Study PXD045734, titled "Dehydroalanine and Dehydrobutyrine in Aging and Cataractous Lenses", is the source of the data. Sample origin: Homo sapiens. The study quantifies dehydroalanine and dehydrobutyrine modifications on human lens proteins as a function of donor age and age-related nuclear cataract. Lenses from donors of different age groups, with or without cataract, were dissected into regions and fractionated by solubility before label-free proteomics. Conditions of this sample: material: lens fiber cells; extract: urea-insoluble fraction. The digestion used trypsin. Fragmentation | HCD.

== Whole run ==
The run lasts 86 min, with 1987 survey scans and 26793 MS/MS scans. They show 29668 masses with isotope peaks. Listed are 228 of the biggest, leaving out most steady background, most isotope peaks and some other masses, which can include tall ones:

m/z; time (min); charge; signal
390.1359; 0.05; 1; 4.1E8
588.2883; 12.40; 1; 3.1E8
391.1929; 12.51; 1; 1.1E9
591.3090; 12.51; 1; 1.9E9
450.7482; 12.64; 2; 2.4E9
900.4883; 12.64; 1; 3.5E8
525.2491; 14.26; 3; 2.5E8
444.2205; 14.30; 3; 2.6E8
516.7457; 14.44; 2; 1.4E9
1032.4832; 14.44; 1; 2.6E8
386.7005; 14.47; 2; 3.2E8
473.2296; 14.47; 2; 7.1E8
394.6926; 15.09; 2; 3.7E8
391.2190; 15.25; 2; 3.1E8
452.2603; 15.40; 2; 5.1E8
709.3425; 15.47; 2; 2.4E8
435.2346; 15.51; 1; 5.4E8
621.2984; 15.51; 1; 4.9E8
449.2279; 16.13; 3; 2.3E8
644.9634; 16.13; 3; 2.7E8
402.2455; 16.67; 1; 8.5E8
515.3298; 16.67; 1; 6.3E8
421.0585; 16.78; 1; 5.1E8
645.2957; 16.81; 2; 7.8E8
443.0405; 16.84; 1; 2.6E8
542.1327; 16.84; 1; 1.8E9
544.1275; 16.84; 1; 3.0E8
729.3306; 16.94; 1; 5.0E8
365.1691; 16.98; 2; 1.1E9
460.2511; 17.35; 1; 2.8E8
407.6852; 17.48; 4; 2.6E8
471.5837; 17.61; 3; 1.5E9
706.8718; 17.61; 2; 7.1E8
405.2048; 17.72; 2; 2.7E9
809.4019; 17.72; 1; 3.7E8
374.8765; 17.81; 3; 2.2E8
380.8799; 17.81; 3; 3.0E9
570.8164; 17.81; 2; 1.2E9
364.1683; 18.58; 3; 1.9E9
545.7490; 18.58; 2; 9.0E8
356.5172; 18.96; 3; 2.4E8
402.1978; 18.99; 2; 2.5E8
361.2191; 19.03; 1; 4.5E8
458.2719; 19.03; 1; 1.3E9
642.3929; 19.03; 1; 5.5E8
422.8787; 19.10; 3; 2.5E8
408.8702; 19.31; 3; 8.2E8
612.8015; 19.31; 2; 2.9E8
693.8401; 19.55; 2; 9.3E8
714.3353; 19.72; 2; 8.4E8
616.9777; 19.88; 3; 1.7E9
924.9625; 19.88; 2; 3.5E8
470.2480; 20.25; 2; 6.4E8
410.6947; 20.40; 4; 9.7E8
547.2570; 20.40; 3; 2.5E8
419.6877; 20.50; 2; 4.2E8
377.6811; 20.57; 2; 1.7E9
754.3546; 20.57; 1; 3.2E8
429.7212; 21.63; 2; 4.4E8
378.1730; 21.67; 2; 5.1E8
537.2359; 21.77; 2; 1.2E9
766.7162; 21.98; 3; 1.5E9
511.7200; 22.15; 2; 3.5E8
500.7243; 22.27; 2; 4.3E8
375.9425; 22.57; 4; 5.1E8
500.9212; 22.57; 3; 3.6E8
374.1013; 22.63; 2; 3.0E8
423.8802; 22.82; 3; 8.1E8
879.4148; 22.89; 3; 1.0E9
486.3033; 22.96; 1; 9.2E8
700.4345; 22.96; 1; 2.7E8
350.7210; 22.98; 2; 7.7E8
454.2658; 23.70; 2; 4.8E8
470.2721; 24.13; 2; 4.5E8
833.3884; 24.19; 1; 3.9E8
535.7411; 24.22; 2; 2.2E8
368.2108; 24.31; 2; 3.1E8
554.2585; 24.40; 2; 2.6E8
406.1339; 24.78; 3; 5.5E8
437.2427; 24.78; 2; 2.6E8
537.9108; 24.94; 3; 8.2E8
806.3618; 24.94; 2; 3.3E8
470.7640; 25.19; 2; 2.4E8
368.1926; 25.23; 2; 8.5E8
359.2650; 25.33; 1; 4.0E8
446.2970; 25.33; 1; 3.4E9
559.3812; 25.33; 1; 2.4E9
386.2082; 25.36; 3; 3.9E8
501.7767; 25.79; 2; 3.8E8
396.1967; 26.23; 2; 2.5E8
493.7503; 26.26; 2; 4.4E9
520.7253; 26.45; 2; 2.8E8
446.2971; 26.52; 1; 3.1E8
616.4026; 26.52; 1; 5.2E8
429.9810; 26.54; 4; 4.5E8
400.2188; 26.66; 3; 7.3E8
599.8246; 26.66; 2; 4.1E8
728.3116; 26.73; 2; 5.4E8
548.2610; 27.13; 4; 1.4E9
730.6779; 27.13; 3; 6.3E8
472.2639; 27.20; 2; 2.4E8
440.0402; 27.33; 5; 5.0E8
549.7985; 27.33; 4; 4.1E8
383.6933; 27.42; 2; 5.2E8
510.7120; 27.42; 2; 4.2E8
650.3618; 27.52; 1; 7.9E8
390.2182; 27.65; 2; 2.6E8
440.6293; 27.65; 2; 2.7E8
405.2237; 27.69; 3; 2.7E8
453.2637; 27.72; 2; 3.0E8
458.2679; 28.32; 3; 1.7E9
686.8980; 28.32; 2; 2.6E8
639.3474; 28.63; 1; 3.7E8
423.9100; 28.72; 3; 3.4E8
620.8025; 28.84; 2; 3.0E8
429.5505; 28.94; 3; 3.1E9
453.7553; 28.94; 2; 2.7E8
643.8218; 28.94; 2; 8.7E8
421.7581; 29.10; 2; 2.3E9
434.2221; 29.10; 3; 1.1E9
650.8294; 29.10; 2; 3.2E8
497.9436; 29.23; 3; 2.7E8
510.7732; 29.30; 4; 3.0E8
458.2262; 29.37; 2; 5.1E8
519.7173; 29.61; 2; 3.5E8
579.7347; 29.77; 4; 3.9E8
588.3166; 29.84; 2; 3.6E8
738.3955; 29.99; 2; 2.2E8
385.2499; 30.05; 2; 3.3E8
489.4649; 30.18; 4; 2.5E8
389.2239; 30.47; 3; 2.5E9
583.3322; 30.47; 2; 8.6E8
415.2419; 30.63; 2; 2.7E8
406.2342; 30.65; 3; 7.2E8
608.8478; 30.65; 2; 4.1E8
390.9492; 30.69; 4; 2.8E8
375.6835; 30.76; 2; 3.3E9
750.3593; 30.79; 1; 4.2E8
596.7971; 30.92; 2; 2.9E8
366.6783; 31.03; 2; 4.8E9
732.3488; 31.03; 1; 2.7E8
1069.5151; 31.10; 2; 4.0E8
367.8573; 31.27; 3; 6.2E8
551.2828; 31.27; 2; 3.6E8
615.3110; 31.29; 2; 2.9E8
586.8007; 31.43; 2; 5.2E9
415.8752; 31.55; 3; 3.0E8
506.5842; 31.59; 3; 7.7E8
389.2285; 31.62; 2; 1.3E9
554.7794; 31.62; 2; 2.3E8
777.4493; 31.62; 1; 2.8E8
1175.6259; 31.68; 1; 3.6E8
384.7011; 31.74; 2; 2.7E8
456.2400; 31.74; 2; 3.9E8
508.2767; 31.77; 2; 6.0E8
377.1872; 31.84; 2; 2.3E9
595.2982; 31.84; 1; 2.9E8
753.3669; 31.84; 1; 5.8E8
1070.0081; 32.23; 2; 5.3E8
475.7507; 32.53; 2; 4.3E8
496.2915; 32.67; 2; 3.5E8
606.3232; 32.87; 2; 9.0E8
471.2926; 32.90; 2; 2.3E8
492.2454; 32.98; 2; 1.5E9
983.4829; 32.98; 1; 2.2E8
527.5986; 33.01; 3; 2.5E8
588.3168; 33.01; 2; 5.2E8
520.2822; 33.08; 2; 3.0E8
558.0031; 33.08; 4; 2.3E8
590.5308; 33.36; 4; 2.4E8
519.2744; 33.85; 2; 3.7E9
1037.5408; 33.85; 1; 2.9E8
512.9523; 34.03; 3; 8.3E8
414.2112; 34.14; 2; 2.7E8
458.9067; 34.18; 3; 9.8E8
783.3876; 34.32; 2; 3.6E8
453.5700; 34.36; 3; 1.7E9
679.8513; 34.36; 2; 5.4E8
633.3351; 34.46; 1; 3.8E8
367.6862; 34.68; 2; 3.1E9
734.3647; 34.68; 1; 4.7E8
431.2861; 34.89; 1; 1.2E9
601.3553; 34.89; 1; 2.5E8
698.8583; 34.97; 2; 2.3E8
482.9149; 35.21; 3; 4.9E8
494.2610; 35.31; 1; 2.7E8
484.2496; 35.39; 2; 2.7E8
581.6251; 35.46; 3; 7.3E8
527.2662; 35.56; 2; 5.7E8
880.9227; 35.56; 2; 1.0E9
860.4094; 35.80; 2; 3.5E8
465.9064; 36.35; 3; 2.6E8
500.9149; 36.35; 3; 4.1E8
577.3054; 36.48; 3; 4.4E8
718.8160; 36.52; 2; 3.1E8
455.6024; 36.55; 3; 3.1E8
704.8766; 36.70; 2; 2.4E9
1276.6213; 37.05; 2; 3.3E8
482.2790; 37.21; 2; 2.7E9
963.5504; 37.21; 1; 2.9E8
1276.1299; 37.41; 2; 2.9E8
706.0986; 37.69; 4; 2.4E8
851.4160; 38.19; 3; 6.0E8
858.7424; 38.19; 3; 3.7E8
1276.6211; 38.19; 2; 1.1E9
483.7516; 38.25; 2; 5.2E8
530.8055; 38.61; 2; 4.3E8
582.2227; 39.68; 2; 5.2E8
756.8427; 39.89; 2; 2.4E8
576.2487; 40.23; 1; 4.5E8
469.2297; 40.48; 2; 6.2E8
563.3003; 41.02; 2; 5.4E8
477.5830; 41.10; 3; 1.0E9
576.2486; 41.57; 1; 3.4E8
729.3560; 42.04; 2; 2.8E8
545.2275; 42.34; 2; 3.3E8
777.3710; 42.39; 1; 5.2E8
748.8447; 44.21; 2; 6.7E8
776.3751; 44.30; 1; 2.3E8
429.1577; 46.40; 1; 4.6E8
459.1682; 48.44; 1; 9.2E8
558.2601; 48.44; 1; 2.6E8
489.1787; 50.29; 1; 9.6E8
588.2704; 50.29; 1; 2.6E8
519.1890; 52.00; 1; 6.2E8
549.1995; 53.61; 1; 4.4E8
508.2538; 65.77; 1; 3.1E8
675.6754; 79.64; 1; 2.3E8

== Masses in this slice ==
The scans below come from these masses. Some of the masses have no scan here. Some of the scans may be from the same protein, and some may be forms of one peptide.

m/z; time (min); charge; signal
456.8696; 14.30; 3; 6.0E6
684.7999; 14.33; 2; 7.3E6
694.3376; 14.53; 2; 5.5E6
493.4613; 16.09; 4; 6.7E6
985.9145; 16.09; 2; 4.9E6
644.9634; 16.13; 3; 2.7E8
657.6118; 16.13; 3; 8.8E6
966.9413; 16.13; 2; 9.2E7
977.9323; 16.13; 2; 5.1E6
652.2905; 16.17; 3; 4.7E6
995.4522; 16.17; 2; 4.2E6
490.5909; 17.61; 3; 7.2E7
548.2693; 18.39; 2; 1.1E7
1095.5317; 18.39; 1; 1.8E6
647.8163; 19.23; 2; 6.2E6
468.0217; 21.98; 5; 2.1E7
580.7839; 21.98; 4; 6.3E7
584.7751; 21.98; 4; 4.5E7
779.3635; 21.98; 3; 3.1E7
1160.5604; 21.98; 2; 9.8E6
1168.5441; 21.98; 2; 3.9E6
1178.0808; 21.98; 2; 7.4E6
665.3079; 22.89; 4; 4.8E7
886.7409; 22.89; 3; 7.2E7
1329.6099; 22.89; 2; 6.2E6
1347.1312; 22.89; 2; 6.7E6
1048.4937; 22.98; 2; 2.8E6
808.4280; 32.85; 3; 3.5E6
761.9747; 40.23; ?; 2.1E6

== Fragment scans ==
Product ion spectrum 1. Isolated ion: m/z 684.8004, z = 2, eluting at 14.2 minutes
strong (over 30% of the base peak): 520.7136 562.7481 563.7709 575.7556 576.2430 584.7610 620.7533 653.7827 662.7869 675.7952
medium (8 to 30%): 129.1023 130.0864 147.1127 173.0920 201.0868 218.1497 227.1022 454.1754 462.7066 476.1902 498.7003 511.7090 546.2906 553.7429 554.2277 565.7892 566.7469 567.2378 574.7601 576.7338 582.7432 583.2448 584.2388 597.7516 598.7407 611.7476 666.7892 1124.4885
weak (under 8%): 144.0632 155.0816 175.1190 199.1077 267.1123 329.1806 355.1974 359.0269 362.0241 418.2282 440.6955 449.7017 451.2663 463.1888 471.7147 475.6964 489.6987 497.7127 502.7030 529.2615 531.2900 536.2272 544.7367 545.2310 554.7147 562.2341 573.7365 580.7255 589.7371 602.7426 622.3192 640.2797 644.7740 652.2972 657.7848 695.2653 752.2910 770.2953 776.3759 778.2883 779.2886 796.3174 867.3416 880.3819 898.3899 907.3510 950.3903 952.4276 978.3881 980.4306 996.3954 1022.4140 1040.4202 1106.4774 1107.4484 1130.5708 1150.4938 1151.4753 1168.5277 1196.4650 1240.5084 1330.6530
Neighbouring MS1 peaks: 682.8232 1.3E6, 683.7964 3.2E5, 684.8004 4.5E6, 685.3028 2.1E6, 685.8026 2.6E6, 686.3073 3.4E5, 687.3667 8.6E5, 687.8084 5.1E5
Hits:
1. AEPEKTEGAAEAK with a calcium ion in place of two protons (+37.947 Da); the site is not settled: probable
Fragment ions: {"y1": 147.1127, "y2": 218.1497, "y4": 418.2282, "y6": 546.2906, "y9^2": 471.7147, "y11": 1168.5277, "y11^2": 584.7610, "b2": 201.0868, "b9^2": 476.1902, "b10": 1022.4140, "b10^2": 511.7090, "b12^2": 611.7476, "y1-18": 129.1023, "y1-17": 130.0864, "y3-18": 329.1806, "y6-17": 529.2615, "y7-18": 695.2653, "y8-18": 796.3174, "y9-18^2": 462.7066, "y11-18": 1150.4938, "y11-18^2": 575.7556, "y11-17^2": 576.2430, "y12-18^2": 640.2797, "b10-18^2": 502.7030, "b12-18^2": 602.7426, "a2": 173.0920, "parent-18^2": 675.7952, "int. PEK": 355.1974}

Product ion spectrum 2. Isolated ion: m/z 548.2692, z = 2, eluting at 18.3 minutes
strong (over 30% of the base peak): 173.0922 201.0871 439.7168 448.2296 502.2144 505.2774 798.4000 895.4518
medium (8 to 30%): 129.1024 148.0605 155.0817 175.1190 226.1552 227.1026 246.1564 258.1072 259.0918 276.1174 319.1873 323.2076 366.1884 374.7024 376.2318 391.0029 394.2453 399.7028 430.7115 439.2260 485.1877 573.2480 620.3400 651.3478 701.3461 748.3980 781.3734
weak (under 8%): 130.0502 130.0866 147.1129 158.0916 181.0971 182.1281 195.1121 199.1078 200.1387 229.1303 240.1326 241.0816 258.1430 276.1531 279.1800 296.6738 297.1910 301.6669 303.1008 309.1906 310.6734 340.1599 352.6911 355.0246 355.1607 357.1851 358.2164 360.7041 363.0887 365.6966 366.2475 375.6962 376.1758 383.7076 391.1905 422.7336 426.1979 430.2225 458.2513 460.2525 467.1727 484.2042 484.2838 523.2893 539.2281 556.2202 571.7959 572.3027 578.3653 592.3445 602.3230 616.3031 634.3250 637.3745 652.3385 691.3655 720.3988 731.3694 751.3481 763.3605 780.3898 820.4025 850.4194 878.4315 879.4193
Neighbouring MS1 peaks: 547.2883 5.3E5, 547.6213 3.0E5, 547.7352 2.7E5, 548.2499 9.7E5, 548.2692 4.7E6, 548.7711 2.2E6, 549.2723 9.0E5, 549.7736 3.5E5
Hits:
1. AEPPKAPEQE: confident
Fragment ions: {"y1": 148.0605, "y2": 276.1174, "y4": 502.2144, "y5": 573.2480, "y6": 701.3461, "y7": 798.4000, "y7^2": 399.7028, "y8": 895.4518, "y8^2": 448.2296, "b2": 201.0871, "b5": 523.2893, "y1-18": 130.0502, "y2-18": 258.1072, "y2-17": 259.0918, "y4-18": 484.2042, "y4-17": 485.1877, "y5-17": 556.2202, "y7-18": 780.3898, "y7-17": 781.3734, "y7-17^2": 391.1905, "y8-17": 878.4315, "y8-18^2": 439.2260, "y8-17^2": 439.7168, "b5-18": 505.2774, "a2": 173.0922, "int. PP": 195.1121, "int. EP-28": 199.1078, "int. KA": 200.1387, "int. PK": 226.1552, "int. EP": 227.1026, "int. PKA": 297.1910, "int. PPK": 323.2076, "int. PEQ": 355.1607, "int. PPKA": 394.2453, "int. APEQ": 426.1979, "int. PPKAPE": 620.3400, "int. PKAPEQ": 651.3478}

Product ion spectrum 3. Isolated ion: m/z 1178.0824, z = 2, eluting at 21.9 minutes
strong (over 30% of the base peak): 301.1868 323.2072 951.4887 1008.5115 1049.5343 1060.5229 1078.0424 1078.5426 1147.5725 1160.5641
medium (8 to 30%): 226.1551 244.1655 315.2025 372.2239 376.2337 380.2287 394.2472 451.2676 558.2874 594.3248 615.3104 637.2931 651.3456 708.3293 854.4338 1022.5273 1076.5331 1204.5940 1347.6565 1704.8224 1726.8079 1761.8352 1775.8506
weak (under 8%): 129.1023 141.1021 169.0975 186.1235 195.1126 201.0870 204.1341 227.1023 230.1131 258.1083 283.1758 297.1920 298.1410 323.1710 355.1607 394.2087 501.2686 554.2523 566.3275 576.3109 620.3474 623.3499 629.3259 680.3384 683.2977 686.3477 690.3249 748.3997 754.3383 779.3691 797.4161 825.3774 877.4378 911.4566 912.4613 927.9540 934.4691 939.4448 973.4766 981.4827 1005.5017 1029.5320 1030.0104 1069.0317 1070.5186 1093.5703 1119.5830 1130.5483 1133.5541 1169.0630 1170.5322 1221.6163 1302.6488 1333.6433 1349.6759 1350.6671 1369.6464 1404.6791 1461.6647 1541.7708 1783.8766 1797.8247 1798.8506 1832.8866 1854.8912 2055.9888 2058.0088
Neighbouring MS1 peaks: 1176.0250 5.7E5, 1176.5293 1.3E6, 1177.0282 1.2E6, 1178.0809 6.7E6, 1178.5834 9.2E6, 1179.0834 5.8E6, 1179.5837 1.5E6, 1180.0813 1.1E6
Against scan 2, the neutral mass is about 1259.63 Da heavier. Shared peaks include that scan's b2. Moved by the same mass, divided by the ion's charge: that scan's y7 to 2058.0088 (y21 here), y8^2 to 1078.0424 (y22^2 here).
Hits:
1. AEPPK(+57.02)APEQEQAAPGPAAGGEAPK: possible
2. AEPPKAPE(+57.02)QEQAAPGPAAGGEAPK: unlikely
Too few site-determining ions to place the modification firmly.
Fragment ions, assuming the first: {"y2": 244.1655, "y3": 315.2025, "y5": 501.2686, "y6": 558.2874, "y7": 629.3259, "y9": 797.4161, "y10": 854.4338, "y11": 951.4887, "y12": 1022.5273, "y13": 1093.5703, "y14": 1221.6163, "y15": 1350.6671, "y18": 1704.8224, "y19": 1775.8506, "y21": 2058.0088, "y22^2": 1078.0424, "b2": 201.0870, "b3": 298.1410, "b6": 651.3456, "b7": 748.3997, "b8": 877.4378, "b9": 1005.5017, "b12": 1333.6433, "b13": 1404.6791, "b19": 1854.8912, "b19^2": 927.9540, "y1-18": 129.1023, "y2-18": 226.1551, "y3-18": 297.1920, "y11-17": 934.4691, "y13-17": 1076.5331, "y14-17": 1204.5940, "y22-18^2": 1069.0317, "y23-18^2": 1133.5541, "a6": 623.3499, "int. GEA": 258.1083, "int. APGP": 323.1710, "int. PEQ": 355.1607, "int. PPK(+57.02)": 380.2287, "int. PGPAA": 394.2087, "int. PPK(+57.02)A": 451.2676, "int. PEQEQA": 683.2977, "y22^2+i": 1078.5426}

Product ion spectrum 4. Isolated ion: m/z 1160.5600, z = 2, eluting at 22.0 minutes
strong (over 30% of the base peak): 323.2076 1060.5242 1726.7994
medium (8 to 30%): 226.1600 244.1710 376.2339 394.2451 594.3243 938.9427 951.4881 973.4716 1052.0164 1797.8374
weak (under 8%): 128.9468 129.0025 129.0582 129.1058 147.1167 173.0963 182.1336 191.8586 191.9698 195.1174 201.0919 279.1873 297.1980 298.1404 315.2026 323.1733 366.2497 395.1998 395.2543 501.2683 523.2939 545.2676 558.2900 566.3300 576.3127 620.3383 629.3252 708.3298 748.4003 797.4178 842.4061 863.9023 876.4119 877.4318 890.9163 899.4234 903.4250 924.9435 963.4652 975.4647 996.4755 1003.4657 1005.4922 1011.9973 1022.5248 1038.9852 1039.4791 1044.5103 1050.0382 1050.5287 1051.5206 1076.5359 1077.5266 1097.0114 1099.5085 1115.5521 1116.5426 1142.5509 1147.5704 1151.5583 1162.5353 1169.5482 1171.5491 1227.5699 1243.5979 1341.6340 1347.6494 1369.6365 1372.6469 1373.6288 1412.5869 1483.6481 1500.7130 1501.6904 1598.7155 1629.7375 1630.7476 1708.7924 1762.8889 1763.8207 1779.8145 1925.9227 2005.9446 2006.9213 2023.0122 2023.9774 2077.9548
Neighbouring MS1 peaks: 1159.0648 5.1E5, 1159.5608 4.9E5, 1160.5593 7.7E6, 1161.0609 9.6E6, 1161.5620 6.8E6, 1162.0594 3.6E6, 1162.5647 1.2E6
Hits: unassigned

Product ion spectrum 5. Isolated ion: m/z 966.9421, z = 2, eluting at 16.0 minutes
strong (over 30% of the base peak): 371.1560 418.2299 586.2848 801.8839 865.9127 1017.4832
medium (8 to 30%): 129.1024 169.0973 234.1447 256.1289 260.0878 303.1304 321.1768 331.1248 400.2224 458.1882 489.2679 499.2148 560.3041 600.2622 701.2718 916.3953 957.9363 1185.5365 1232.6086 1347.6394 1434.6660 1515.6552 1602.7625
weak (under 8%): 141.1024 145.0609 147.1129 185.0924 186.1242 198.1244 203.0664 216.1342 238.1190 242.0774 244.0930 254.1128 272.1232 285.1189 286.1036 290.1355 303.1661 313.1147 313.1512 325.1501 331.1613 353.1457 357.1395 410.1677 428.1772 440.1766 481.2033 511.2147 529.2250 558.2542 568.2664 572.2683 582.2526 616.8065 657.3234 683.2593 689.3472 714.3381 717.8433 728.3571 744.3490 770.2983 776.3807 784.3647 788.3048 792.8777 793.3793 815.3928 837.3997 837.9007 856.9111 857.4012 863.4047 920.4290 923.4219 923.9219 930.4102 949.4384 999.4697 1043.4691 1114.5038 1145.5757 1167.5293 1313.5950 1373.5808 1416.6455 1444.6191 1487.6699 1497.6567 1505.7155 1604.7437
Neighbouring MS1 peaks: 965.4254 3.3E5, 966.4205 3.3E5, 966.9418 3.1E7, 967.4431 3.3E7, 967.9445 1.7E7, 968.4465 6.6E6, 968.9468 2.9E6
Hits:
1. SDGAPASDSKPGSSEAAPSSK: confident
Fragment ions: {"y1": 147.1129, "y2": 234.1447, "y3": 321.1768, "y4": 418.2299, "y5": 489.2679, "y6": 560.3041, "y7": 689.3472, "y8": 776.3807, "y9": 863.4047, "y10": 920.4290, "y11": 1017.4832, "y12": 1145.5757, "y13": 1232.6086, "y13^2": 616.8065, "y14": 1347.6394, "y15": 1434.6660, "y15^2": 717.8433, "y16": 1505.7155, "y17": 1602.7625, "y17^2": 801.8839, "y18^2": 837.3997, "y19^2": 865.9127, "y20^2": 923.4219, "b2": 203.0664, "b3": 260.0878, "b4": 331.1248, "b5": 428.1772, "b6": 499.2148, "b8": 701.2718, "b9": 788.3048, "b10": 916.3953, "b15": 1373.5808, "b16": 1444.6191, "b17": 1515.6552, "y1-18": 129.1024, "y2-18": 216.1342, "y3-18": 303.1661, "y4-18": 400.2224, "y11-18": 999.4697, "y16-18^2": 744.3490, "y17-18^2": 792.8777, "y19-18^2": 856.9111, "y19-17^2": 857.4012, "b3-18": 242.0774, "b4-18": 313.1147, "b5-18": 410.1677, "b6-18": 481.2033, "b8-18": 683.2593, "b9-18": 770.2983, "b17-18": 1497.6567, "a4": 303.1304, "a17": 1487.6699, "parent-18^2": 957.9363, "int. AP-28": 141.1024, "int. GS": 145.0609, "int. AP": 169.0973, "int. PS": 185.0924, "int. PAS-18": 238.1190, "int. DGA": 244.0930, "int. EAA-18": 254.1128, "int. PAS": 256.1289, "int. EAA": 272.1232, "int. DSK-18": 313.1512, "int. DSK": 331.1613, "int. PASD": 371.1560, "int. PASDS": 458.1882, "int. PGSSEA": 529.2250, "int. PASDSK": 586.2848, "y17-18^2+i": 793.3793, "y18^2+i": 837.9007, "y20^2+i": 923.9219}

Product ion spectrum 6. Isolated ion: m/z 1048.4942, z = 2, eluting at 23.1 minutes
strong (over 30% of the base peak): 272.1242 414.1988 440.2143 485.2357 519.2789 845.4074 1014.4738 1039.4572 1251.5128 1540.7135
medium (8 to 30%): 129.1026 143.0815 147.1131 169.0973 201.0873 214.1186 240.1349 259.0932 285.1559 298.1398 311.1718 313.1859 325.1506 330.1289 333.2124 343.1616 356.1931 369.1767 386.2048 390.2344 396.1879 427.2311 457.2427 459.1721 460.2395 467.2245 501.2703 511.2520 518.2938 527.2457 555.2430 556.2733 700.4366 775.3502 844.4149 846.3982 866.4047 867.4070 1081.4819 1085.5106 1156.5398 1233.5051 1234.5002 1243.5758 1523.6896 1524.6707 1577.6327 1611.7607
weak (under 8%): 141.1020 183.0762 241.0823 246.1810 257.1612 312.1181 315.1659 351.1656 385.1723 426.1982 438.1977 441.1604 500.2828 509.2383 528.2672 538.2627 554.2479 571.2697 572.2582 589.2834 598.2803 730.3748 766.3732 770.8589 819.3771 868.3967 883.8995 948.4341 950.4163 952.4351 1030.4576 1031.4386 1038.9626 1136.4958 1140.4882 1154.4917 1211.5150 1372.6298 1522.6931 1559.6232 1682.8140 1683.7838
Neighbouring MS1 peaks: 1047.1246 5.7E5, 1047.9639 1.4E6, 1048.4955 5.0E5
Hits:
1. AAEAAAAPAESAAPAAGEEPSKE: confident
Fragment ions: {"y4": 460.2395, "y5": 589.2834, "y7": 775.3502, "y10": 1014.4738, "y11": 1085.5106, "y12": 1156.5398, "y13": 1243.5758, "y14": 1372.6298, "y16": 1540.7135, "y16^2": 770.8589, "y17": 1611.7607, "b2": 143.0815, "b3": 272.1242, "b4": 343.1616, "b5": 414.1988, "b6": 485.2357, "b7": 556.2733, "y5-18": 571.2697, "y5-17": 572.2582, "y16-18": 1522.6931, "y16-17": 1523.6896, "b4-18": 325.1506, "b5-18": 396.1879, "b6-18": 467.2245, "b7-18": 538.2627, "a4": 315.1659, "a5": 386.2048, "a6": 457.2427, "int. AAA": 214.1186, "int. AAP": 240.1349, "int. AAAA": 285.1559, "int. PAE": 298.1398, "int. AAAP": 311.1718, "int. PSK": 313.1859, "int. APAE": 369.1767, "int. PAES": 385.1723, "int. PAAGE": 426.1982, "int. PAESAA": 527.2457, "int. PAAGEE": 555.2430}

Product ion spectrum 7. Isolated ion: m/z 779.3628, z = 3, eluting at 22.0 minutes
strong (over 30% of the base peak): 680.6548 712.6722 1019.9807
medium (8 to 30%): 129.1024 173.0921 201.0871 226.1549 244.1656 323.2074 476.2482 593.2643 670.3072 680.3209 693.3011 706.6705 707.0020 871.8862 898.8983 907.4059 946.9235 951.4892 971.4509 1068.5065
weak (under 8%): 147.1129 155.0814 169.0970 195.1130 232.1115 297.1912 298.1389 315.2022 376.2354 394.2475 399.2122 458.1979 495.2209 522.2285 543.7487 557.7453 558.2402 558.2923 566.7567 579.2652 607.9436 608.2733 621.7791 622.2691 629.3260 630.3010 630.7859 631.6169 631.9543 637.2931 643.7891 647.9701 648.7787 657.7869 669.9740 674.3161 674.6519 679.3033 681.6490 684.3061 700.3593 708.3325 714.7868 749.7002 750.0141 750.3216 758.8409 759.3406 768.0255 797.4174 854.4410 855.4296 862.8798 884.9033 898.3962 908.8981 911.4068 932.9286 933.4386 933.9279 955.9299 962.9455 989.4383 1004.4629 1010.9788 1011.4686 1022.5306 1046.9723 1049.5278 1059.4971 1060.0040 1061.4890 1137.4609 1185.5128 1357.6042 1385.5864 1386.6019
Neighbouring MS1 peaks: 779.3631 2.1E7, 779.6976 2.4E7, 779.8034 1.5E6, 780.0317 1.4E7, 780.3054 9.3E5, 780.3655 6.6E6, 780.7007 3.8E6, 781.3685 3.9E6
Against scan 2, this peptide measures about 1240.54 Da heavier. The peaks in common include scan 2's b2. Shifted by that mass, divided by the ion's charge: that scan's y7^2 to 1019.9807 (y21^2 here), y8^2 to 1068.5065 (y22^2 here).
Hits:
1. AEPPKAPEQEQAAPGPAAGGEAPK + a calcium ion in place of two protons (+37.947 Da) (site open): probable
Fragment ions: {"y1": 147.1129, "y2": 244.1656, "y3": 315.2022, "y6": 558.2923, "y7": 629.3260, "y8": 700.3593, "y9": 797.4174, "y9^2": 399.2122, "y10": 854.4410, "y11": 951.4892, "y11^2": 476.2482, "y12": 1022.5306, "y16^2": 758.8409, "y18^2": 871.8862, "y19^2": 907.4059, "y20^2": 971.4509, "y21^2": 1019.9807, "y21^3": 680.3209, "y22^2": 1068.5065, "y22^3": 712.6722, "b2": 201.0871, "b3": 298.1389, "b10^2": 558.2402, "b11^2": 622.2691, "b12^2": 657.7869, "b13": 1385.5864, "b13^2": 693.3011, "b20^2": 946.9235, "b22^2": 1046.9723, "y1-18": 129.1024, "y2-18": 226.1549, "y3-18": 297.1912, "y16-17^2": 750.3216, "y18-18^2": 862.8798, "y19-18^2": 898.3962, "y19-17^2": 898.8983, "y20-17^2": 962.9455, "y21-18^2": 1010.9788, "y21-17^2": 1011.4686, "y22-18^2": 1059.4971, "y22-17^2": 1060.0040, "b12-18^2": 648.7787, "b13-18^2": 684.3061, "a2": 173.0921, "a13": 1357.6042, "int. PG": 155.0814, "int. AP": 169.0970, "int. PP": 195.1130, "int. PPK": 323.2074, "int. PPKA": 394.2475, "y21^3+i": 680.6548, "y16^2+i": 759.3406}

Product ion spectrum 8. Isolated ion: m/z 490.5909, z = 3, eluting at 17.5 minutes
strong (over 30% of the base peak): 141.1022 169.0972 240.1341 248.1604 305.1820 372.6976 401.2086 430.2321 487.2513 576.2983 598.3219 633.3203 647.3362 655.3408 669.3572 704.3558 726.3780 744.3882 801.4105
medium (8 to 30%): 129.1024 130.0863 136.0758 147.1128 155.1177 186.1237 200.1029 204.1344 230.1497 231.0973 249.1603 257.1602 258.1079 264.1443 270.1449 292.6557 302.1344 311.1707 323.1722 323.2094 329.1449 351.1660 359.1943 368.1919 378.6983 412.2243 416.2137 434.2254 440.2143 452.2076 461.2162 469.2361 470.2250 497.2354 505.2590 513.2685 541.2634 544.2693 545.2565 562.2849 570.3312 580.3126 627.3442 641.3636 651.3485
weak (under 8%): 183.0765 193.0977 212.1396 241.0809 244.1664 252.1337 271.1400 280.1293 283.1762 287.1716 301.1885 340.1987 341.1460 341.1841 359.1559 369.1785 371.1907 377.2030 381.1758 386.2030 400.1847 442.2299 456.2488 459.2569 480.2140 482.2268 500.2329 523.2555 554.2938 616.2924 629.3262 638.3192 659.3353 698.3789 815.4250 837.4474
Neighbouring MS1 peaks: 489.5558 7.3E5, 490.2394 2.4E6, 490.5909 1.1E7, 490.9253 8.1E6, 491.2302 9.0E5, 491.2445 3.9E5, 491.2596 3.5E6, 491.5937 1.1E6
Hits:
1. KTEAPAAPAAQE(+57.02)TK: unlikely
2. (+57.02)-KTEAPAAPAAQETK: unlikely
3. KTEAPAAPAAQETK(+57.02): unlikely
Too few site-determining ions to place the modification firmly.
Fragment ions, assuming the first: {"y1": 147.1128, "y2": 248.1604, "y3": 434.2254, "y4": 562.2849, "y5": 633.3203, "y6": 704.3558, "y7": 801.4105, "y7^2": 401.2086, "b2": 230.1497, "b3": 359.1943, "b4": 430.2321, "b5^2": 264.1443, "b6": 598.3219, "b7": 669.3572, "b9": 837.4474, "y1-18": 129.1024, "y1-17": 130.0863, "y3-18": 416.2137, "y4-18": 544.2693, "y4-17": 545.2565, "y5-17": 616.2924, "b2-18": 212.1396, "b3-18": 341.1841, "b6-18": 580.3126, "b7-18": 651.3485, "a7": 641.3636, "int. APA": 240.1341, "int. AAQ": 271.1400, "int. TEA": 302.1344, "int. APAA": 311.1707, "int. PAAQ": 368.1919, "int. EAPA": 369.1785}

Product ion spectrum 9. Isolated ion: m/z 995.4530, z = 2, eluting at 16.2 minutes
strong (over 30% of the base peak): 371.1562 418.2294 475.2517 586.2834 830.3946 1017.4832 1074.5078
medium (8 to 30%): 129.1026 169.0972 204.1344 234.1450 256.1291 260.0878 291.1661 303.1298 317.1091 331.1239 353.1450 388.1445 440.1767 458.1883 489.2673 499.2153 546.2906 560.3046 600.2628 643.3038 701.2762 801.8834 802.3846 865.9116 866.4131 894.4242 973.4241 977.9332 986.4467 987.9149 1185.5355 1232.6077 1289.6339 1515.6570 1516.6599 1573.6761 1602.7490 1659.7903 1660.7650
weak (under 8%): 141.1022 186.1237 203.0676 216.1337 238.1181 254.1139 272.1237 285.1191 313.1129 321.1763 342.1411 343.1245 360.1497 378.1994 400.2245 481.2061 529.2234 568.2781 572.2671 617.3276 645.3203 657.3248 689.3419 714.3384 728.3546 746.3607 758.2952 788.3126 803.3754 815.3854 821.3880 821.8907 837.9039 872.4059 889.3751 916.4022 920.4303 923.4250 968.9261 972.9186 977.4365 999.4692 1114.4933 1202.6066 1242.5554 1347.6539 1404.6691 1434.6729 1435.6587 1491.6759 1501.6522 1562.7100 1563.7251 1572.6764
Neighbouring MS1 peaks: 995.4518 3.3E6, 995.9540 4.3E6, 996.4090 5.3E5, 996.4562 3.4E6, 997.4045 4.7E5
Against scan 5, this peptide measures about 57.02 Da heavier. Recurring here: scan 5's y2, y3, y4, y5, y6, y7, y10 and y11. Shifted by that mass: scan 5's b10 to 973.4241, b16 to 1501.6522, b17 to 1572.6764, y12 to 1202.6066, y13 to 1289.6339.
Hits:
1. SDGAPASDSK(+57.02)PGSSEAAPSSK: likely
Fragment ions: {"y2": 234.1450, "y3": 321.1763, "y4": 418.2294, "y5": 489.2673, "y6": 560.3046, "y7": 689.3419, "y10": 920.4303, "y11": 1017.4832, "y12": 1202.6066, "y13": 1289.6339, "y13^2": 645.3203, "y14": 1404.6691, "y15": 1491.6759, "y15^2": 746.3607, "y16": 1562.7100, "y17": 1659.7903, "y17^2": 830.3946, "y18^2": 865.9116, "y19^2": 894.4242, "b2": 203.0676, "b3": 260.0878, "b4": 331.1239, "b6": 499.2153, "b8": 701.2762, "b9": 788.3126, "b10": 973.4241, "b16": 1501.6522, "b17": 1572.6764, "y1-18": 129.1026, "y2-18": 216.1337, "y4-18": 400.2245, "y11-18": 999.4692, "y17-18^2": 821.3880, "y17-17^2": 821.8907, "b4-18": 313.1129, "b6-18": 481.2061, "a4": 303.1298, "parent-18^2": 986.4467, "int. AP-28": 141.1022, "int. AP": 169.0972, "int. PAS-18": 238.1181, "int. EAA-18": 254.1139, "int. PAS": 256.1291, "int. EAA": 272.1237, "int. PASD": 371.1562, "int. PASDS": 458.1883, "int. PGSSEA": 529.2234, "int. PASDSK(+57.02)": 643.3038, "y18^2+i": 866.4131, "y16+i": 1563.7251, "b17+i": 1573.6761}

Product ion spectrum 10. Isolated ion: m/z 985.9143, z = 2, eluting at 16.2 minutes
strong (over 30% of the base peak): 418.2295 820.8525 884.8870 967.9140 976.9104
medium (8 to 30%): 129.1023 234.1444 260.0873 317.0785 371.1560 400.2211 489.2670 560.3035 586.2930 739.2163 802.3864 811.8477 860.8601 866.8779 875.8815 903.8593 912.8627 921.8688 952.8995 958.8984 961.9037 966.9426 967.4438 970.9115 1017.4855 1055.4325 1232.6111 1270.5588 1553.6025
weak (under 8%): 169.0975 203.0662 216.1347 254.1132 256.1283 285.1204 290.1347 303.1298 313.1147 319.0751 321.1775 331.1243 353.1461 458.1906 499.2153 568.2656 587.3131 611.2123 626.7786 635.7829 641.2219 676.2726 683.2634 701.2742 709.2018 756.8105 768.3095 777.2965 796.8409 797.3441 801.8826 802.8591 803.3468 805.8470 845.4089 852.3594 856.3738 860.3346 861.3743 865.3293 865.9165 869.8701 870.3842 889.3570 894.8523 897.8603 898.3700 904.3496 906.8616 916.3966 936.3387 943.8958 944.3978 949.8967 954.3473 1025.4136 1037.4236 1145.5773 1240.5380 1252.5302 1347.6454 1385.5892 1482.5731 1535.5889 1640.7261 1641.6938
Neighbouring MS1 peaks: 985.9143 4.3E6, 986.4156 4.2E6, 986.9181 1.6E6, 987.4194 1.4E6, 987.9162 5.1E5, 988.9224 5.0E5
Against scan 5, this peptide measures about 37.94 Da heavier. Recurring here: scan 5's y2, y3, y4, y5, y6, y11, y12 and y13. Shifted by that mass: that scan's b8 to 739.2163, b10 to 954.3473, b16 to 1482.5731, b17 to 1553.6025, y14 to 1385.5892.
Hits:
1. SDGAPASDSKPGSSEAAPSSK with a calcium ion in place of two protons (+37.947 Da) (unlocalised): probable
Fragment ions: {"y2": 234.1444, "y3": 321.1775, "y4": 418.2295, "y5": 489.2670, "y6": 560.3035, "y11": 1017.4855, "y12": 1145.5773, "y13": 1232.6111, "y14": 1385.5892, "y17^2": 820.8525, "y18^2": 856.3738, "y19^2": 884.8870, "b2": 203.0662, "b3": 260.0873, "b4": 331.1243, "b6": 499.2153, "b8": 739.2163, "b10": 954.3473, "b16": 1482.5731, "b17": 1553.6025, "b20^2": 912.8627, "y1-18": 129.1023, "y2-18": 216.1347, "y4-18": 400.2211, "y17-18^2": 811.8477, "y19-18^2": 875.8815, "b4-18": 313.1147, "b10-18": 936.3387, "b17-18": 1535.5889, "b19-18^2": 860.3346, "b20-18^2": 903.8593, "b20-17^2": 904.3496, "a4": 303.1298, "parent-18^2": 976.9104, "int. AP": 169.0975, "int. PAS": 256.1283, "int. PGSSE": 458.1906}

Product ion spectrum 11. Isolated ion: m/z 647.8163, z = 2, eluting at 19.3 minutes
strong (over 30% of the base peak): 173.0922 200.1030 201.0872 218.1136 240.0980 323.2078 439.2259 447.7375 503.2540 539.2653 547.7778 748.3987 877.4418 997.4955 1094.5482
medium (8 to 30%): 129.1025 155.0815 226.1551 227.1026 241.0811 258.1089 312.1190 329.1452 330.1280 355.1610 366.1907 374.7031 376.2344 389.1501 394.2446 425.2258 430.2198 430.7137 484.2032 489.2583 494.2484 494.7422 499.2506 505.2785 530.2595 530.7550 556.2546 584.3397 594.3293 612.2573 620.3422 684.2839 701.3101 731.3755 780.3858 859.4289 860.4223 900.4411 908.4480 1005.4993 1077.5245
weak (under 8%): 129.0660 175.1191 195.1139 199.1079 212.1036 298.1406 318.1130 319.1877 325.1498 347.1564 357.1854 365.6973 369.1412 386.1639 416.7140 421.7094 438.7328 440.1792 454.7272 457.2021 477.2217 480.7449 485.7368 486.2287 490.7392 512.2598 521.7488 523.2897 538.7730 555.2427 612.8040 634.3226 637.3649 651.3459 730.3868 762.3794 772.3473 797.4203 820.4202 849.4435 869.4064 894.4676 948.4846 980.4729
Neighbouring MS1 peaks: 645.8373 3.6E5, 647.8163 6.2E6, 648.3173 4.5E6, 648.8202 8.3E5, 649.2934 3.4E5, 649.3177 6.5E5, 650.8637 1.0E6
Compared with scan 2, this peptide measures about 199.09 Da heavier. Recurring here: that scan's b2 and b5. Shifted by that mass: scan 2's y1 to 347.1564 (y3 here), y4 to 701.3101 (y6 here), y5 to 772.3473 (y7 here), y6 to 900.4411 (y8 here), y7 to 997.4955 (y9 here).
Hits:
1. AEPPKAPEQEQA: confident
Fragment ions: {"y2": 218.1136, "y3": 347.1564, "y6": 701.3101, "y7": 772.3473, "y8": 900.4411, "y9": 997.4955, "y9^2": 499.2506, "y10": 1094.5482, "y10^2": 547.7778, "b2": 201.0872, "b3": 298.1406, "b5": 523.2897, "b6": 594.3293, "b8": 820.4202, "b9": 948.4846, "b10": 1077.5245, "b10^2": 539.2653, "y2-18": 200.1030, "y3-18": 329.1452, "y3-17": 330.1280, "y4-18": 457.2021, "y6-17": 684.2839, "y9-17": 980.4729, "y9-17^2": 490.7392, "y10-18^2": 538.7730, "b5-18": 505.2785, "b10-18^2": 530.2595, "b10-17^2": 530.7550, "a2": 173.0922, "int. PPK": 323.2078, "int. PEQ": 355.1610, "int. QEQ": 386.1639, "int. PPKA": 394.2446, "int. PEQE": 484.2032, "int. PPKAPE": 620.3422, "int. PKAPEQ": 651.3459}

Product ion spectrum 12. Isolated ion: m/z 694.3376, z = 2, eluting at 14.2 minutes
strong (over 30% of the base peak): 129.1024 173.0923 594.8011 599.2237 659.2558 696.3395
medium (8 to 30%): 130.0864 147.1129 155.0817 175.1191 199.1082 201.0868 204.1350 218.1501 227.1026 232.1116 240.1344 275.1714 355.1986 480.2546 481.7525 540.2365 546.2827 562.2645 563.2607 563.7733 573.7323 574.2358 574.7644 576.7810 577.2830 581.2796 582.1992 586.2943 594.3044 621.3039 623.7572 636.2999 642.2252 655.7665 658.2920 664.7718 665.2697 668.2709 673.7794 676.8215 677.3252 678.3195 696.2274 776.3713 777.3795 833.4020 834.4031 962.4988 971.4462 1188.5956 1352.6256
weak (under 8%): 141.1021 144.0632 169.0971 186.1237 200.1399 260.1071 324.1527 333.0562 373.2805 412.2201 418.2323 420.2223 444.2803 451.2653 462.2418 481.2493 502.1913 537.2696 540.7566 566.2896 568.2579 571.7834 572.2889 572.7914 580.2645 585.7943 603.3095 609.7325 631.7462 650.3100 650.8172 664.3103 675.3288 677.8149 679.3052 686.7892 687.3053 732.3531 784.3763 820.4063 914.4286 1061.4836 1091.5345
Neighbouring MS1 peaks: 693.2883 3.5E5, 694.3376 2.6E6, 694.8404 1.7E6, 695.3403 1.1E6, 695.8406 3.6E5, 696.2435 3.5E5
Hits:
1. AEPEKTE(+57.02)GAAEAK: unlikely
2. AEPEKTEGAAE(+57.02)AK: unlikely
Too few site-determining ions to place the modification firmly.
Fragment ions, assuming the first: {"y1": 147.1129, "y2": 218.1501, "y4": 418.2323, "y6": 546.2827, "y7": 732.3531, "y8": 833.4020, "y9^2": 481.2493, "y11^2": 594.3044, "b2": 201.0868, "y1-18": 129.1024, "y1-17": 130.0864, "y2-18": 200.1399, "y12-17^2": 650.3100, "b5-18": 537.2696, "a2": 173.0923, "y12-17^2+i": 650.8172}

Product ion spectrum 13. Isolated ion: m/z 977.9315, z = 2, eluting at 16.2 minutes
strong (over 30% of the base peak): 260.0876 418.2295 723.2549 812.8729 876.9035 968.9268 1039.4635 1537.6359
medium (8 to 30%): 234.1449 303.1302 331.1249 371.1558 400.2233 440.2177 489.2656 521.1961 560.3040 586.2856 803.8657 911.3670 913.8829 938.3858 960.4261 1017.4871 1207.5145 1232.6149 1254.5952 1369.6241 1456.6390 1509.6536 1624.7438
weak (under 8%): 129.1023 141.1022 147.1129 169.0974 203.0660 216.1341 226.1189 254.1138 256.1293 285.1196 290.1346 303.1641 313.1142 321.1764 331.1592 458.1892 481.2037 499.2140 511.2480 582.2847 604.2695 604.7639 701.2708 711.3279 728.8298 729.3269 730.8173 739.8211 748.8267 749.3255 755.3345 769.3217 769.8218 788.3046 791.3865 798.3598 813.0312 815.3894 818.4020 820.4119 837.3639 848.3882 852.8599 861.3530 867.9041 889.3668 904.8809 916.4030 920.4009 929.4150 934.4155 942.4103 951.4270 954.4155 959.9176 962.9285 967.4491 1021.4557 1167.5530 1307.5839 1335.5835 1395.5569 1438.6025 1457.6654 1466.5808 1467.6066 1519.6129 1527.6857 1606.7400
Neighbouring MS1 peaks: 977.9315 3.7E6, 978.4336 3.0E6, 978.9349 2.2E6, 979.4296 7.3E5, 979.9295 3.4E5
Compared with scan 5, the neutral mass is about 21.98 Da heavier. Recurring here: scan 5's b9, b10, y1, y2, y3, y4, y5 and y6. Shifted by that mass: scan 5's b15 to 1395.5569, b17 to 1537.6359, y7 to 711.3279, y8 to 798.3598, y10 to 942.4103.
Hits:
1. SDGAPASDSKPGSSEAAPSSK plus a sodium ion in place of a proton (+21.982 Da), site not determined: probable
Fragment ions: {"y1": 147.1129, "y2": 234.1449, "y3": 321.1764, "y4": 418.2295, "y5": 489.2656, "y6": 560.3040, "y7": 711.3279, "y8": 798.3598, "y10": 942.4103, "y11": 1039.4635, "y12": 1167.5530, "y13": 1254.5952, "y14": 1369.6241, "y15": 1456.6390, "y15^2": 728.8298, "y16": 1527.6857, "y17": 1624.7438, "y17^2": 812.8729, "y18^2": 848.3882, "y19^2": 876.9035, "y20^2": 934.4155, "b2": 203.0660, "b3": 260.0876, "b4": 331.1249, "b6": 499.2140, "b8": 701.2708, "b9": 788.3046, "b10": 916.4030, "b15": 1395.5569, "b17": 1537.6359, "b17^2": 769.3217, "b20^2": 904.8809, "y1-18": 129.1023, "y2-18": 216.1341, "y3-18": 303.1641, "y4-18": 400.2233, "y11-18": 1021.4557, "y16-18^2": 755.3345, "y17-18": 1606.7400, "y17-18^2": 803.8657, "y19-18^2": 867.9041, "b4-18": 313.1142, "b6-18": 481.2037, "b17-18": 1519.6129, "a4": 303.1302, "parent-18^2": 968.9268, "int. AP-28": 141.1022, "int. AP": 169.0974, "int. GAP": 226.1189, "int. PAS": 256.1293, "int. DSK": 331.1592, "int. PASD": 371.1558, "int. PASDS": 458.1892, "int. PASDSK": 586.2856, "y15^2+i": 729.3269, "b17^2+i": 769.8218}

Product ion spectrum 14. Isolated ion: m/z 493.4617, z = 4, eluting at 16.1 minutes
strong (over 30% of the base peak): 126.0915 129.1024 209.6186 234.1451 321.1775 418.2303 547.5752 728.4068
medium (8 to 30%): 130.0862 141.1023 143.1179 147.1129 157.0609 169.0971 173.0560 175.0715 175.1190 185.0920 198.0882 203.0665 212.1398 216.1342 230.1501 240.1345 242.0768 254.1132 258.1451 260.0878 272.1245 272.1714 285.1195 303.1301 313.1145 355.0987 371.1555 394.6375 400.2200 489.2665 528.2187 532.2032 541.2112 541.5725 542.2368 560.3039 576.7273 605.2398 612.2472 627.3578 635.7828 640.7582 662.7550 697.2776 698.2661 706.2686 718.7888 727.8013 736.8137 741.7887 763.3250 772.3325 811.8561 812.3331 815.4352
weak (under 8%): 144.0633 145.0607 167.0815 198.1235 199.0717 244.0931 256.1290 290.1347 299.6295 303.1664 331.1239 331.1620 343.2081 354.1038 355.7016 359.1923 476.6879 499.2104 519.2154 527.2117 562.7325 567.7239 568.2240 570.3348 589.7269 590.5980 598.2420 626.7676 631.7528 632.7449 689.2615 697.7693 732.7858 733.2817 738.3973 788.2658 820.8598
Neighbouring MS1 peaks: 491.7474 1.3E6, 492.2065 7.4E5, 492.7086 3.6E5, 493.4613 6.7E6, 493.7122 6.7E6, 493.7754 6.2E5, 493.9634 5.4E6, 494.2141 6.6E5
The same neutral mass as scan 10, in a different charge state and at about the same time. A modification may sit on another residue here, which would move the fragments between the two sites. The peaks in common include scan 10's b4, b6, y2, y3, y4, y5, y6 and y17^2.
Hits:
1. SDGAPASDSKPGSSEAAPSSK plus a calcium ion in place of two protons (+37.947 Da), site not determined: probable
Fragment ions: {"y1": 147.1129, "y2": 234.1451, "y3": 321.1775, "y4": 418.2303, "y4^2": 209.6186, "y5": 489.2665, "y6": 560.3039, "y11^2": 528.2187, "y13^2": 635.7828, "y15^2": 736.8137, "y16^2": 772.3325, "y17^2": 820.8598, "y17^3": 547.5752, "b2": 203.0665, "b3": 260.0878, "b4": 331.1239, "b6": 499.2104, "b15^2": 706.2686, "b16^2": 741.7887, "y1-18": 129.1024, "y1-17": 130.0862, "y2-18": 216.1342, "y3-18": 303.1664, "y4-18": 400.2200, "y11-18^2": 519.2154, "y15-18^2": 727.8013, "y16-18^2": 763.3250, "y17-18^2": 811.8561, "b3-18": 242.0768, "b4-18": 313.1145, "b16-18^2": 732.7858, "a2": 175.0715, "a4": 303.1301, "int. AP-28": 141.1023, "int. GS": 145.0607, "int. PS-18": 167.0815, "int. AP": 169.0971, "int. DG": 173.0560, "int. PS": 185.0920, "int. APA": 240.1345, "int. DGA": 244.0931, "int. PSS-18": 254.1132, "int. PAS": 256.1290, "int. PSS": 272.1245, "int. DSK": 331.1620, "int. PASD": 371.1555, "b16-18^2+i": 733.2817}

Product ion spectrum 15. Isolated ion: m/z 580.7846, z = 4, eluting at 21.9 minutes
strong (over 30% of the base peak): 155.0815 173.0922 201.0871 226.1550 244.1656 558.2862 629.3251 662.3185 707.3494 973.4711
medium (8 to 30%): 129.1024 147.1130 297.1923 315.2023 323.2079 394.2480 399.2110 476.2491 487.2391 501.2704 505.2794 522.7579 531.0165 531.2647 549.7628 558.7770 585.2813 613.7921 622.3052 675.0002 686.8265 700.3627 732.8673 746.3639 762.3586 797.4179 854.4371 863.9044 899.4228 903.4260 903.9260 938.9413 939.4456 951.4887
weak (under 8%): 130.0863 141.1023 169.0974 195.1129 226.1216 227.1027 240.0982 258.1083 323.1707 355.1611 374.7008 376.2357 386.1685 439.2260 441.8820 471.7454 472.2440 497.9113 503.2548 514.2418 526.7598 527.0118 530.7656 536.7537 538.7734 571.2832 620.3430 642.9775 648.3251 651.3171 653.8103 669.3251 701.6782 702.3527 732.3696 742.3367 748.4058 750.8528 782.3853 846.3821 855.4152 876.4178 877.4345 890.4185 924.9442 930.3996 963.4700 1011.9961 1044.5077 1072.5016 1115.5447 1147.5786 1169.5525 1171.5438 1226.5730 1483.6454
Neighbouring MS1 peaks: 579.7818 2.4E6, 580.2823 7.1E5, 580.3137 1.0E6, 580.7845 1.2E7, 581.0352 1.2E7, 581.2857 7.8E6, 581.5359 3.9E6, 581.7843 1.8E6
Hits: unknown

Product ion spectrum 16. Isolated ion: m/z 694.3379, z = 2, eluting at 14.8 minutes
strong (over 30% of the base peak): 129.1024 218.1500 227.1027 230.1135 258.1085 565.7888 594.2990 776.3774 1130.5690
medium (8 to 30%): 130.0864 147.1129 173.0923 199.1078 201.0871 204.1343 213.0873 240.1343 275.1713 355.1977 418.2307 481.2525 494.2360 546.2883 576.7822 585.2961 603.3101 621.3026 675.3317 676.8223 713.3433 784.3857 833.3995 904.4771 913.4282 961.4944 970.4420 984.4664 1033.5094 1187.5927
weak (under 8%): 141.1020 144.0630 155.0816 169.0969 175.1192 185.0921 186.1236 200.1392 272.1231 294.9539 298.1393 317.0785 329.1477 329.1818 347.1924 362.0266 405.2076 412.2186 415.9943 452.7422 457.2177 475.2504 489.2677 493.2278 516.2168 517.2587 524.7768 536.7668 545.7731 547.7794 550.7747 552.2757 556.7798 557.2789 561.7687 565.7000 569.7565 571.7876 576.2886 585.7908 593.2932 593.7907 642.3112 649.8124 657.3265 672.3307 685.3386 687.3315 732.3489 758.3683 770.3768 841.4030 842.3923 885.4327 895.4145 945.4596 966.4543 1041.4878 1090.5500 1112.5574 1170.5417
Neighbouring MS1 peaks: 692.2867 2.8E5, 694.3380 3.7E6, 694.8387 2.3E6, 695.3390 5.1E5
Against scan 1, this peptide measures about 19.08 Da heavier. Shared peaks include scan 1's y1, y2, y4 and y6. Shifted by that mass: scan 1's b10 to 1041.4878.
Hits:
1. (+57.02)-AEPEKTEGAAEAK: possible
2. AE(+57.02)PEKTEGAAEAK: unlikely
Too few site-determining ions to place the modification firmly.
Fragment ions, assuming the first: {"y1": 147.1129, "y2": 218.1500, "y3": 347.1924, "y4": 418.2307, "y5": 489.2677, "y6": 546.2883, "y7": 675.3317, "y8": 776.3774, "y9": 904.4771, "y9^2": 452.7422, "y10": 1033.5094, "y10^2": 517.2587, "y11": 1130.5690, "y11^2": 565.7888, "b2": 258.1085, "b6": 713.3433, "b7": 842.3923, "b9": 970.4420, "b10": 1041.4878, "b11": 1170.5417, "y1-18": 129.1024, "y1-17": 130.0864, "y2-18": 200.1392, "y3-18": 329.1818, "y7-18": 657.3265, "y8-18": 758.3683, "y11-18": 1112.5574, "y11-18^2": 556.7798, "y11-17^2": 557.2789, "y12-18^2": 621.3026, "a2": 230.1135, "parent-18^2": 685.3386, "int. AE-28": 173.0923, "int. EP-28": 199.1078, "int. AE": 201.0871, "int. EP": 227.1027, "int. AAE": 272.1231, "int. EGAA": 329.1477, "int. PEK": 355.1977, "int. PEKTEG": 642.3112}

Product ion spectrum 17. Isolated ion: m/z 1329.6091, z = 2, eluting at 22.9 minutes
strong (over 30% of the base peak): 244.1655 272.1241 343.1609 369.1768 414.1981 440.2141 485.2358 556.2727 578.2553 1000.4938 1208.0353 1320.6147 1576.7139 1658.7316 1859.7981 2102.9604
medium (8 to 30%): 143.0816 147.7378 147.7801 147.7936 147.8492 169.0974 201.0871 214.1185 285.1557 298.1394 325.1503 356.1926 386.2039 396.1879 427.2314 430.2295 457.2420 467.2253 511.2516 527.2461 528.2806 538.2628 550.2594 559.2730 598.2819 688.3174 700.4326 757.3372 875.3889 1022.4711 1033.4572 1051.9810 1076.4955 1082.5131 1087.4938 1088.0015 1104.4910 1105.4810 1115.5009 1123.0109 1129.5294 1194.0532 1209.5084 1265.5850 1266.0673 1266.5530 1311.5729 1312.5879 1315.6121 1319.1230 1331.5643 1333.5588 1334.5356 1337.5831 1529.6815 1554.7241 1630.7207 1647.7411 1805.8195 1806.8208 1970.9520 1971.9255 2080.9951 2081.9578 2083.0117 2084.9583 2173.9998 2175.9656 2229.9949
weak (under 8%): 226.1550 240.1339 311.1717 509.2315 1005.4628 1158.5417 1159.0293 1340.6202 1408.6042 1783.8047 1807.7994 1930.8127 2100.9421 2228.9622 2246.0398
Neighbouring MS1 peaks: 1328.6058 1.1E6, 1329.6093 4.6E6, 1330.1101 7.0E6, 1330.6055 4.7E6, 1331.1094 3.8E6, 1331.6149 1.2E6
Relative to scan 6, the neutral mass is about 562.23 Da heavier. Recurring here: that scan's b2, b3, b4, b5, b6 and b7. Moved by the same mass, divided by the ion's charge: scan 6's y16 to 2102.9604 (y21 here), y16^2 to 1051.9810 (y21^2 here), y17 to 2173.9998 (y22 here).
Hits:
1. AAEAAAAPAESAAPAAGEEPSKEEGEPK, carrying a sodium ion in place of a proton (+21.982 Da) at an undetermined site: probable
Fragment ions: {"y2": 244.1655, "y4": 430.2295, "y5": 559.2730, "y6": 688.3174, "y9": 1000.4938, "y10": 1129.5294, "y12": 1315.6121, "y15": 1554.7241, "y21": 2102.9604, "y21^2": 1051.9810, "y22": 2173.9998, "y22^2": 1087.4938, "y23^2": 1123.0109, "y24^2": 1158.5417, "y25^2": 1194.0532, "b2": 143.0816, "b3": 272.1241, "b4": 343.1609, "b5": 414.1981, "b6": 485.2358, "b7": 556.2727, "b10": 875.3889, "b12": 1033.4572, "b13": 1104.4910, "b18": 1529.6815, "b19": 1658.7316, "b24": 2228.9622, "b26^2": 1208.0353, "y2-18": 226.1550, "y21-18": 2084.9583, "b4-18": 325.1503, "b5-18": 396.1879, "b6-18": 467.2253, "b7-18": 538.2628, "b23-18": 2081.9578, "a5": 386.2039, "a6": 457.2420, "a7": 528.2806, "a12": 1005.4628, "a13": 1076.4955, "parent-18^2": 1320.6147, "int. AP": 169.0974, "int. AE": 201.0871, "int. AAA": 214.1185, "int. AAP": 240.1339, "int. AAAA": 285.1557, "int. AAAP": 311.1717, "y22^2+i": 1088.0015}

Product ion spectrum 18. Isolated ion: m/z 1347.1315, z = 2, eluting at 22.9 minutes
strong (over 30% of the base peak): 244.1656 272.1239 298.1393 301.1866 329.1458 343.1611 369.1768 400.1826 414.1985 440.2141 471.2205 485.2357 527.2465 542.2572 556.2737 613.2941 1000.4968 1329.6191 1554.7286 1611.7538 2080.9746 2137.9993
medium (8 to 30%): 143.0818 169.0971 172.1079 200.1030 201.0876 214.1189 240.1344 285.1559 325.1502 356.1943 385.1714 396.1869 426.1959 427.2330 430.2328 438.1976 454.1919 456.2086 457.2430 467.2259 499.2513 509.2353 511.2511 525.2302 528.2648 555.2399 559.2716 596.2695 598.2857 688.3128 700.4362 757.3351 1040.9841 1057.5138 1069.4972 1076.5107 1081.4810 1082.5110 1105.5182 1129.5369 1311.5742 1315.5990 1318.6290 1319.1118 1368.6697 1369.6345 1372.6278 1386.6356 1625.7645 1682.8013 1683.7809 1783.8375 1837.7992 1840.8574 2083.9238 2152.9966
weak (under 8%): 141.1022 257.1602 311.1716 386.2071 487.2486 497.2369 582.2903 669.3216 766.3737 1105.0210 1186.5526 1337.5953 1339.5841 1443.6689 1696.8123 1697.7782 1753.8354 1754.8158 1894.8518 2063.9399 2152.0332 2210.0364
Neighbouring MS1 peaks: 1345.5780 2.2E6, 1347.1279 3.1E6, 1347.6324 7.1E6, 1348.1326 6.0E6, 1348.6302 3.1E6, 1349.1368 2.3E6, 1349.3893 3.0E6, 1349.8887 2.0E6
Compared with scan 17, the neutral mass is about 35.04 Da heavier. Recurring here: scan 17's y2, y4, y5, y6, y9, y10, y12 and y15.
Hits:
1. (+57.02)-AAEAAAAPAESAAPAAGEEPSKEEGEPK: likely
Fragment ions: {"y2": 244.1656, "y4": 430.2328, "y5": 559.2716, "y6": 688.3128, "y9": 1000.4968, "y10": 1129.5369, "y12": 1315.5990, "y13": 1386.6356, "y15": 1554.7286, "y16": 1625.7645, "y17": 1696.8123, "y18": 1783.8375, "y21": 2080.9746, "y21^2": 1040.9841, "y22^2": 1076.5107, "b2": 200.1030, "b3": 329.1458, "b4": 400.1826, "b5": 471.2205, "b6": 542.2572, "b7": 613.2941, "y19-18": 1894.8518, "y21-17": 2063.9399, "a2": 172.1079, "int. AAA": 214.1189, "int. AAP": 240.1344, "int. AEA": 272.1239, "int. AAAA": 285.1559, "int. PAE": 298.1393, "int. AAAP": 311.1716, "int. AEAA": 343.1611, "int. APAE": 369.1768, "int. PAES": 385.1714, "int. PAAGE": 426.1959, "int. PAESA": 456.2086, "int. PAESAA": 527.2465, "int. PAAGEE": 555.2399}

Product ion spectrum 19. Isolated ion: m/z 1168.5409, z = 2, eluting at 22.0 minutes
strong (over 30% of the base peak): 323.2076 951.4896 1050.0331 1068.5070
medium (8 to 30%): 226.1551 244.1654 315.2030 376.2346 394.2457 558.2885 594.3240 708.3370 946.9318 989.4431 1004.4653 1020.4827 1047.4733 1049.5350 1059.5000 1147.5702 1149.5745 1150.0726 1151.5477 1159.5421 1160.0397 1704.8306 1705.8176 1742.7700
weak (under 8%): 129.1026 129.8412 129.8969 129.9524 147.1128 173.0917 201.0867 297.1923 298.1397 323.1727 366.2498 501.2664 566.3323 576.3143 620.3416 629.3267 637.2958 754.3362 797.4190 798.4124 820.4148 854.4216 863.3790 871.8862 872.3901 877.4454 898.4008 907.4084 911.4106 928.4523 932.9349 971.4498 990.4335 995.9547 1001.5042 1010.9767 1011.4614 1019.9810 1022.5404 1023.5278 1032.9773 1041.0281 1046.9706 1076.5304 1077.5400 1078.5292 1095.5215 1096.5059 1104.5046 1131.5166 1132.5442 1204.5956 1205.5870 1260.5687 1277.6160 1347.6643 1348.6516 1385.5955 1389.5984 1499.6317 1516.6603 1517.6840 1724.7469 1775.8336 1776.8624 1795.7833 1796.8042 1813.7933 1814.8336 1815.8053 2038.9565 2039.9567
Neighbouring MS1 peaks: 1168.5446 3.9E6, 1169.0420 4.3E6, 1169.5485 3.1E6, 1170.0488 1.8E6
The same neutral mass and time as scan 7, whose y10, y11, y12, y18^2, y19^2, y20^2, y21^2 and y22^2 recur. So this is probably the same peptide, although on its own this scan gives no match.
Hits: unassigned

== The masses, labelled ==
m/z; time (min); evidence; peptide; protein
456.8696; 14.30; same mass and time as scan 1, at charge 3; AEPEKTEGAAEAK + a calcium ion in place of two protons (+37.947 Da) (site open); BASP1
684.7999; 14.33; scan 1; AEPEKTEGAAEAK and a calcium ion in place of two protons (+37.947 Da), position not fixed by the fragments; BASP1
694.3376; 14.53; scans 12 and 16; (+57.02)-AEPEKTEGAAEAK (uncertain); BASP1, if the peptide is right
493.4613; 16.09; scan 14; SDGAPASDSKPGSSEAAPSSK and a calcium ion in place of two protons (+37.947 Da), position not fixed by the fragments; BASP1
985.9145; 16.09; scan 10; SDGAPASDSKPGSSEAAPSSK, carrying a calcium ion in place of two protons (+37.947 Da) at an undetermined site; BASP1
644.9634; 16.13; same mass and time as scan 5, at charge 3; SDGAPASDSKPGSSEAAPSSK; BASP1
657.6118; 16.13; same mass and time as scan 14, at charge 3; SDGAPASDSKPGSSEAAPSSK with a calcium ion in place of two protons (+37.947 Da); the site is not settled; BASP1
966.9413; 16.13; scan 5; SDGAPASDSKPGSSEAAPSSK; BASP1
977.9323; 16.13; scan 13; SDGAPASDSKPGSSEAAPSSK, carrying a sodium ion in place of a proton (+21.982 Da) at an undetermined site; BASP1
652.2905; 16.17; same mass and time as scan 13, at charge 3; SDGAPASDSKPGSSEAAPSSK + a sodium ion in place of a proton (+21.982 Da) (site open); BASP1
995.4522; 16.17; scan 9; SDGAPASDSK(+57.02)PGSSEAAPSSK (uncertain); BASP1, if the peptide is right
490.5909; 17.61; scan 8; KTEAPAAPAAQE(+57.02)TK (only a guess); BASP1, if the peptide is right
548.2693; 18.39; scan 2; AEPPKAPEQE; BASP1
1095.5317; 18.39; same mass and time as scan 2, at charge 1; AEPPKAPEQE; BASP1
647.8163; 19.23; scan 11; AEPPKAPEQEQA; BASP1
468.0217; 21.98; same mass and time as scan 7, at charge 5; AEPPKAPEQEQAAPGPAAGGEAPK, carrying a calcium ion in place of two protons (+37.947 Da) at an undetermined site; BASP1
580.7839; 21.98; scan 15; unknown; -
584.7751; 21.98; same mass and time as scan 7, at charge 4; AEPPKAPEQEQAAPGPAAGGEAPK with a calcium ion in place of two protons (+37.947 Da) (unlocalised); BASP1
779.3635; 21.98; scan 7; AEPPKAPEQEQAAPGPAAGGEAPK + a calcium ion in place of two protons (+37.947 Da) (site open); BASP1
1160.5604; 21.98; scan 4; unknown; -
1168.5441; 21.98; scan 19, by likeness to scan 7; AEPPKAPEQEQAAPGPAAGGEAPK with a calcium ion in place of two protons (+37.947 Da) (unlocalised); BASP1
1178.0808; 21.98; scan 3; AEPPK(+57.02)APEQEQAAPGPAAGGEAPK (uncertain); BASP1, if the peptide is right
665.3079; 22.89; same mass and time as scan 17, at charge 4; AAEAAAAPAESAAPAAGEEPSKEEGEPK with a sodium ion in place of a proton (+21.982 Da) (unlocalised); BASP1
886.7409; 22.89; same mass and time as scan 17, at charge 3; AAEAAAAPAESAAPAAGEEPSKEEGEPK + a sodium ion in place of a proton (+21.982 Da) (site open); BASP1
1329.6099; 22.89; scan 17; AAEAAAAPAESAAPAAGEEPSKEEGEPK with a sodium ion in place of a proton (+21.982 Da); the site is not settled; BASP1
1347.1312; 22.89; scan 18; (+57.02)-AAEAAAAPAESAAPAAGEEPSKEEGEPK (uncertain); BASP1, if the peptide is right
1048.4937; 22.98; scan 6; AAEAAAAPAESAAPAAGEEPSKE; BASP1
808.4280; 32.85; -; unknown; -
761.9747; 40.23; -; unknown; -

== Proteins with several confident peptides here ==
- Scans 1, 2, 5, 6, 7, 10, 11, 13, 14 and 17: 7 peptides of Brain acid soluble protein 1 (BASP1, P80723). These scans cover residues 85-149 and 164-184 of its 227 residues. Scans 3, 8, 9, 12, 16 and 18 may belong here too.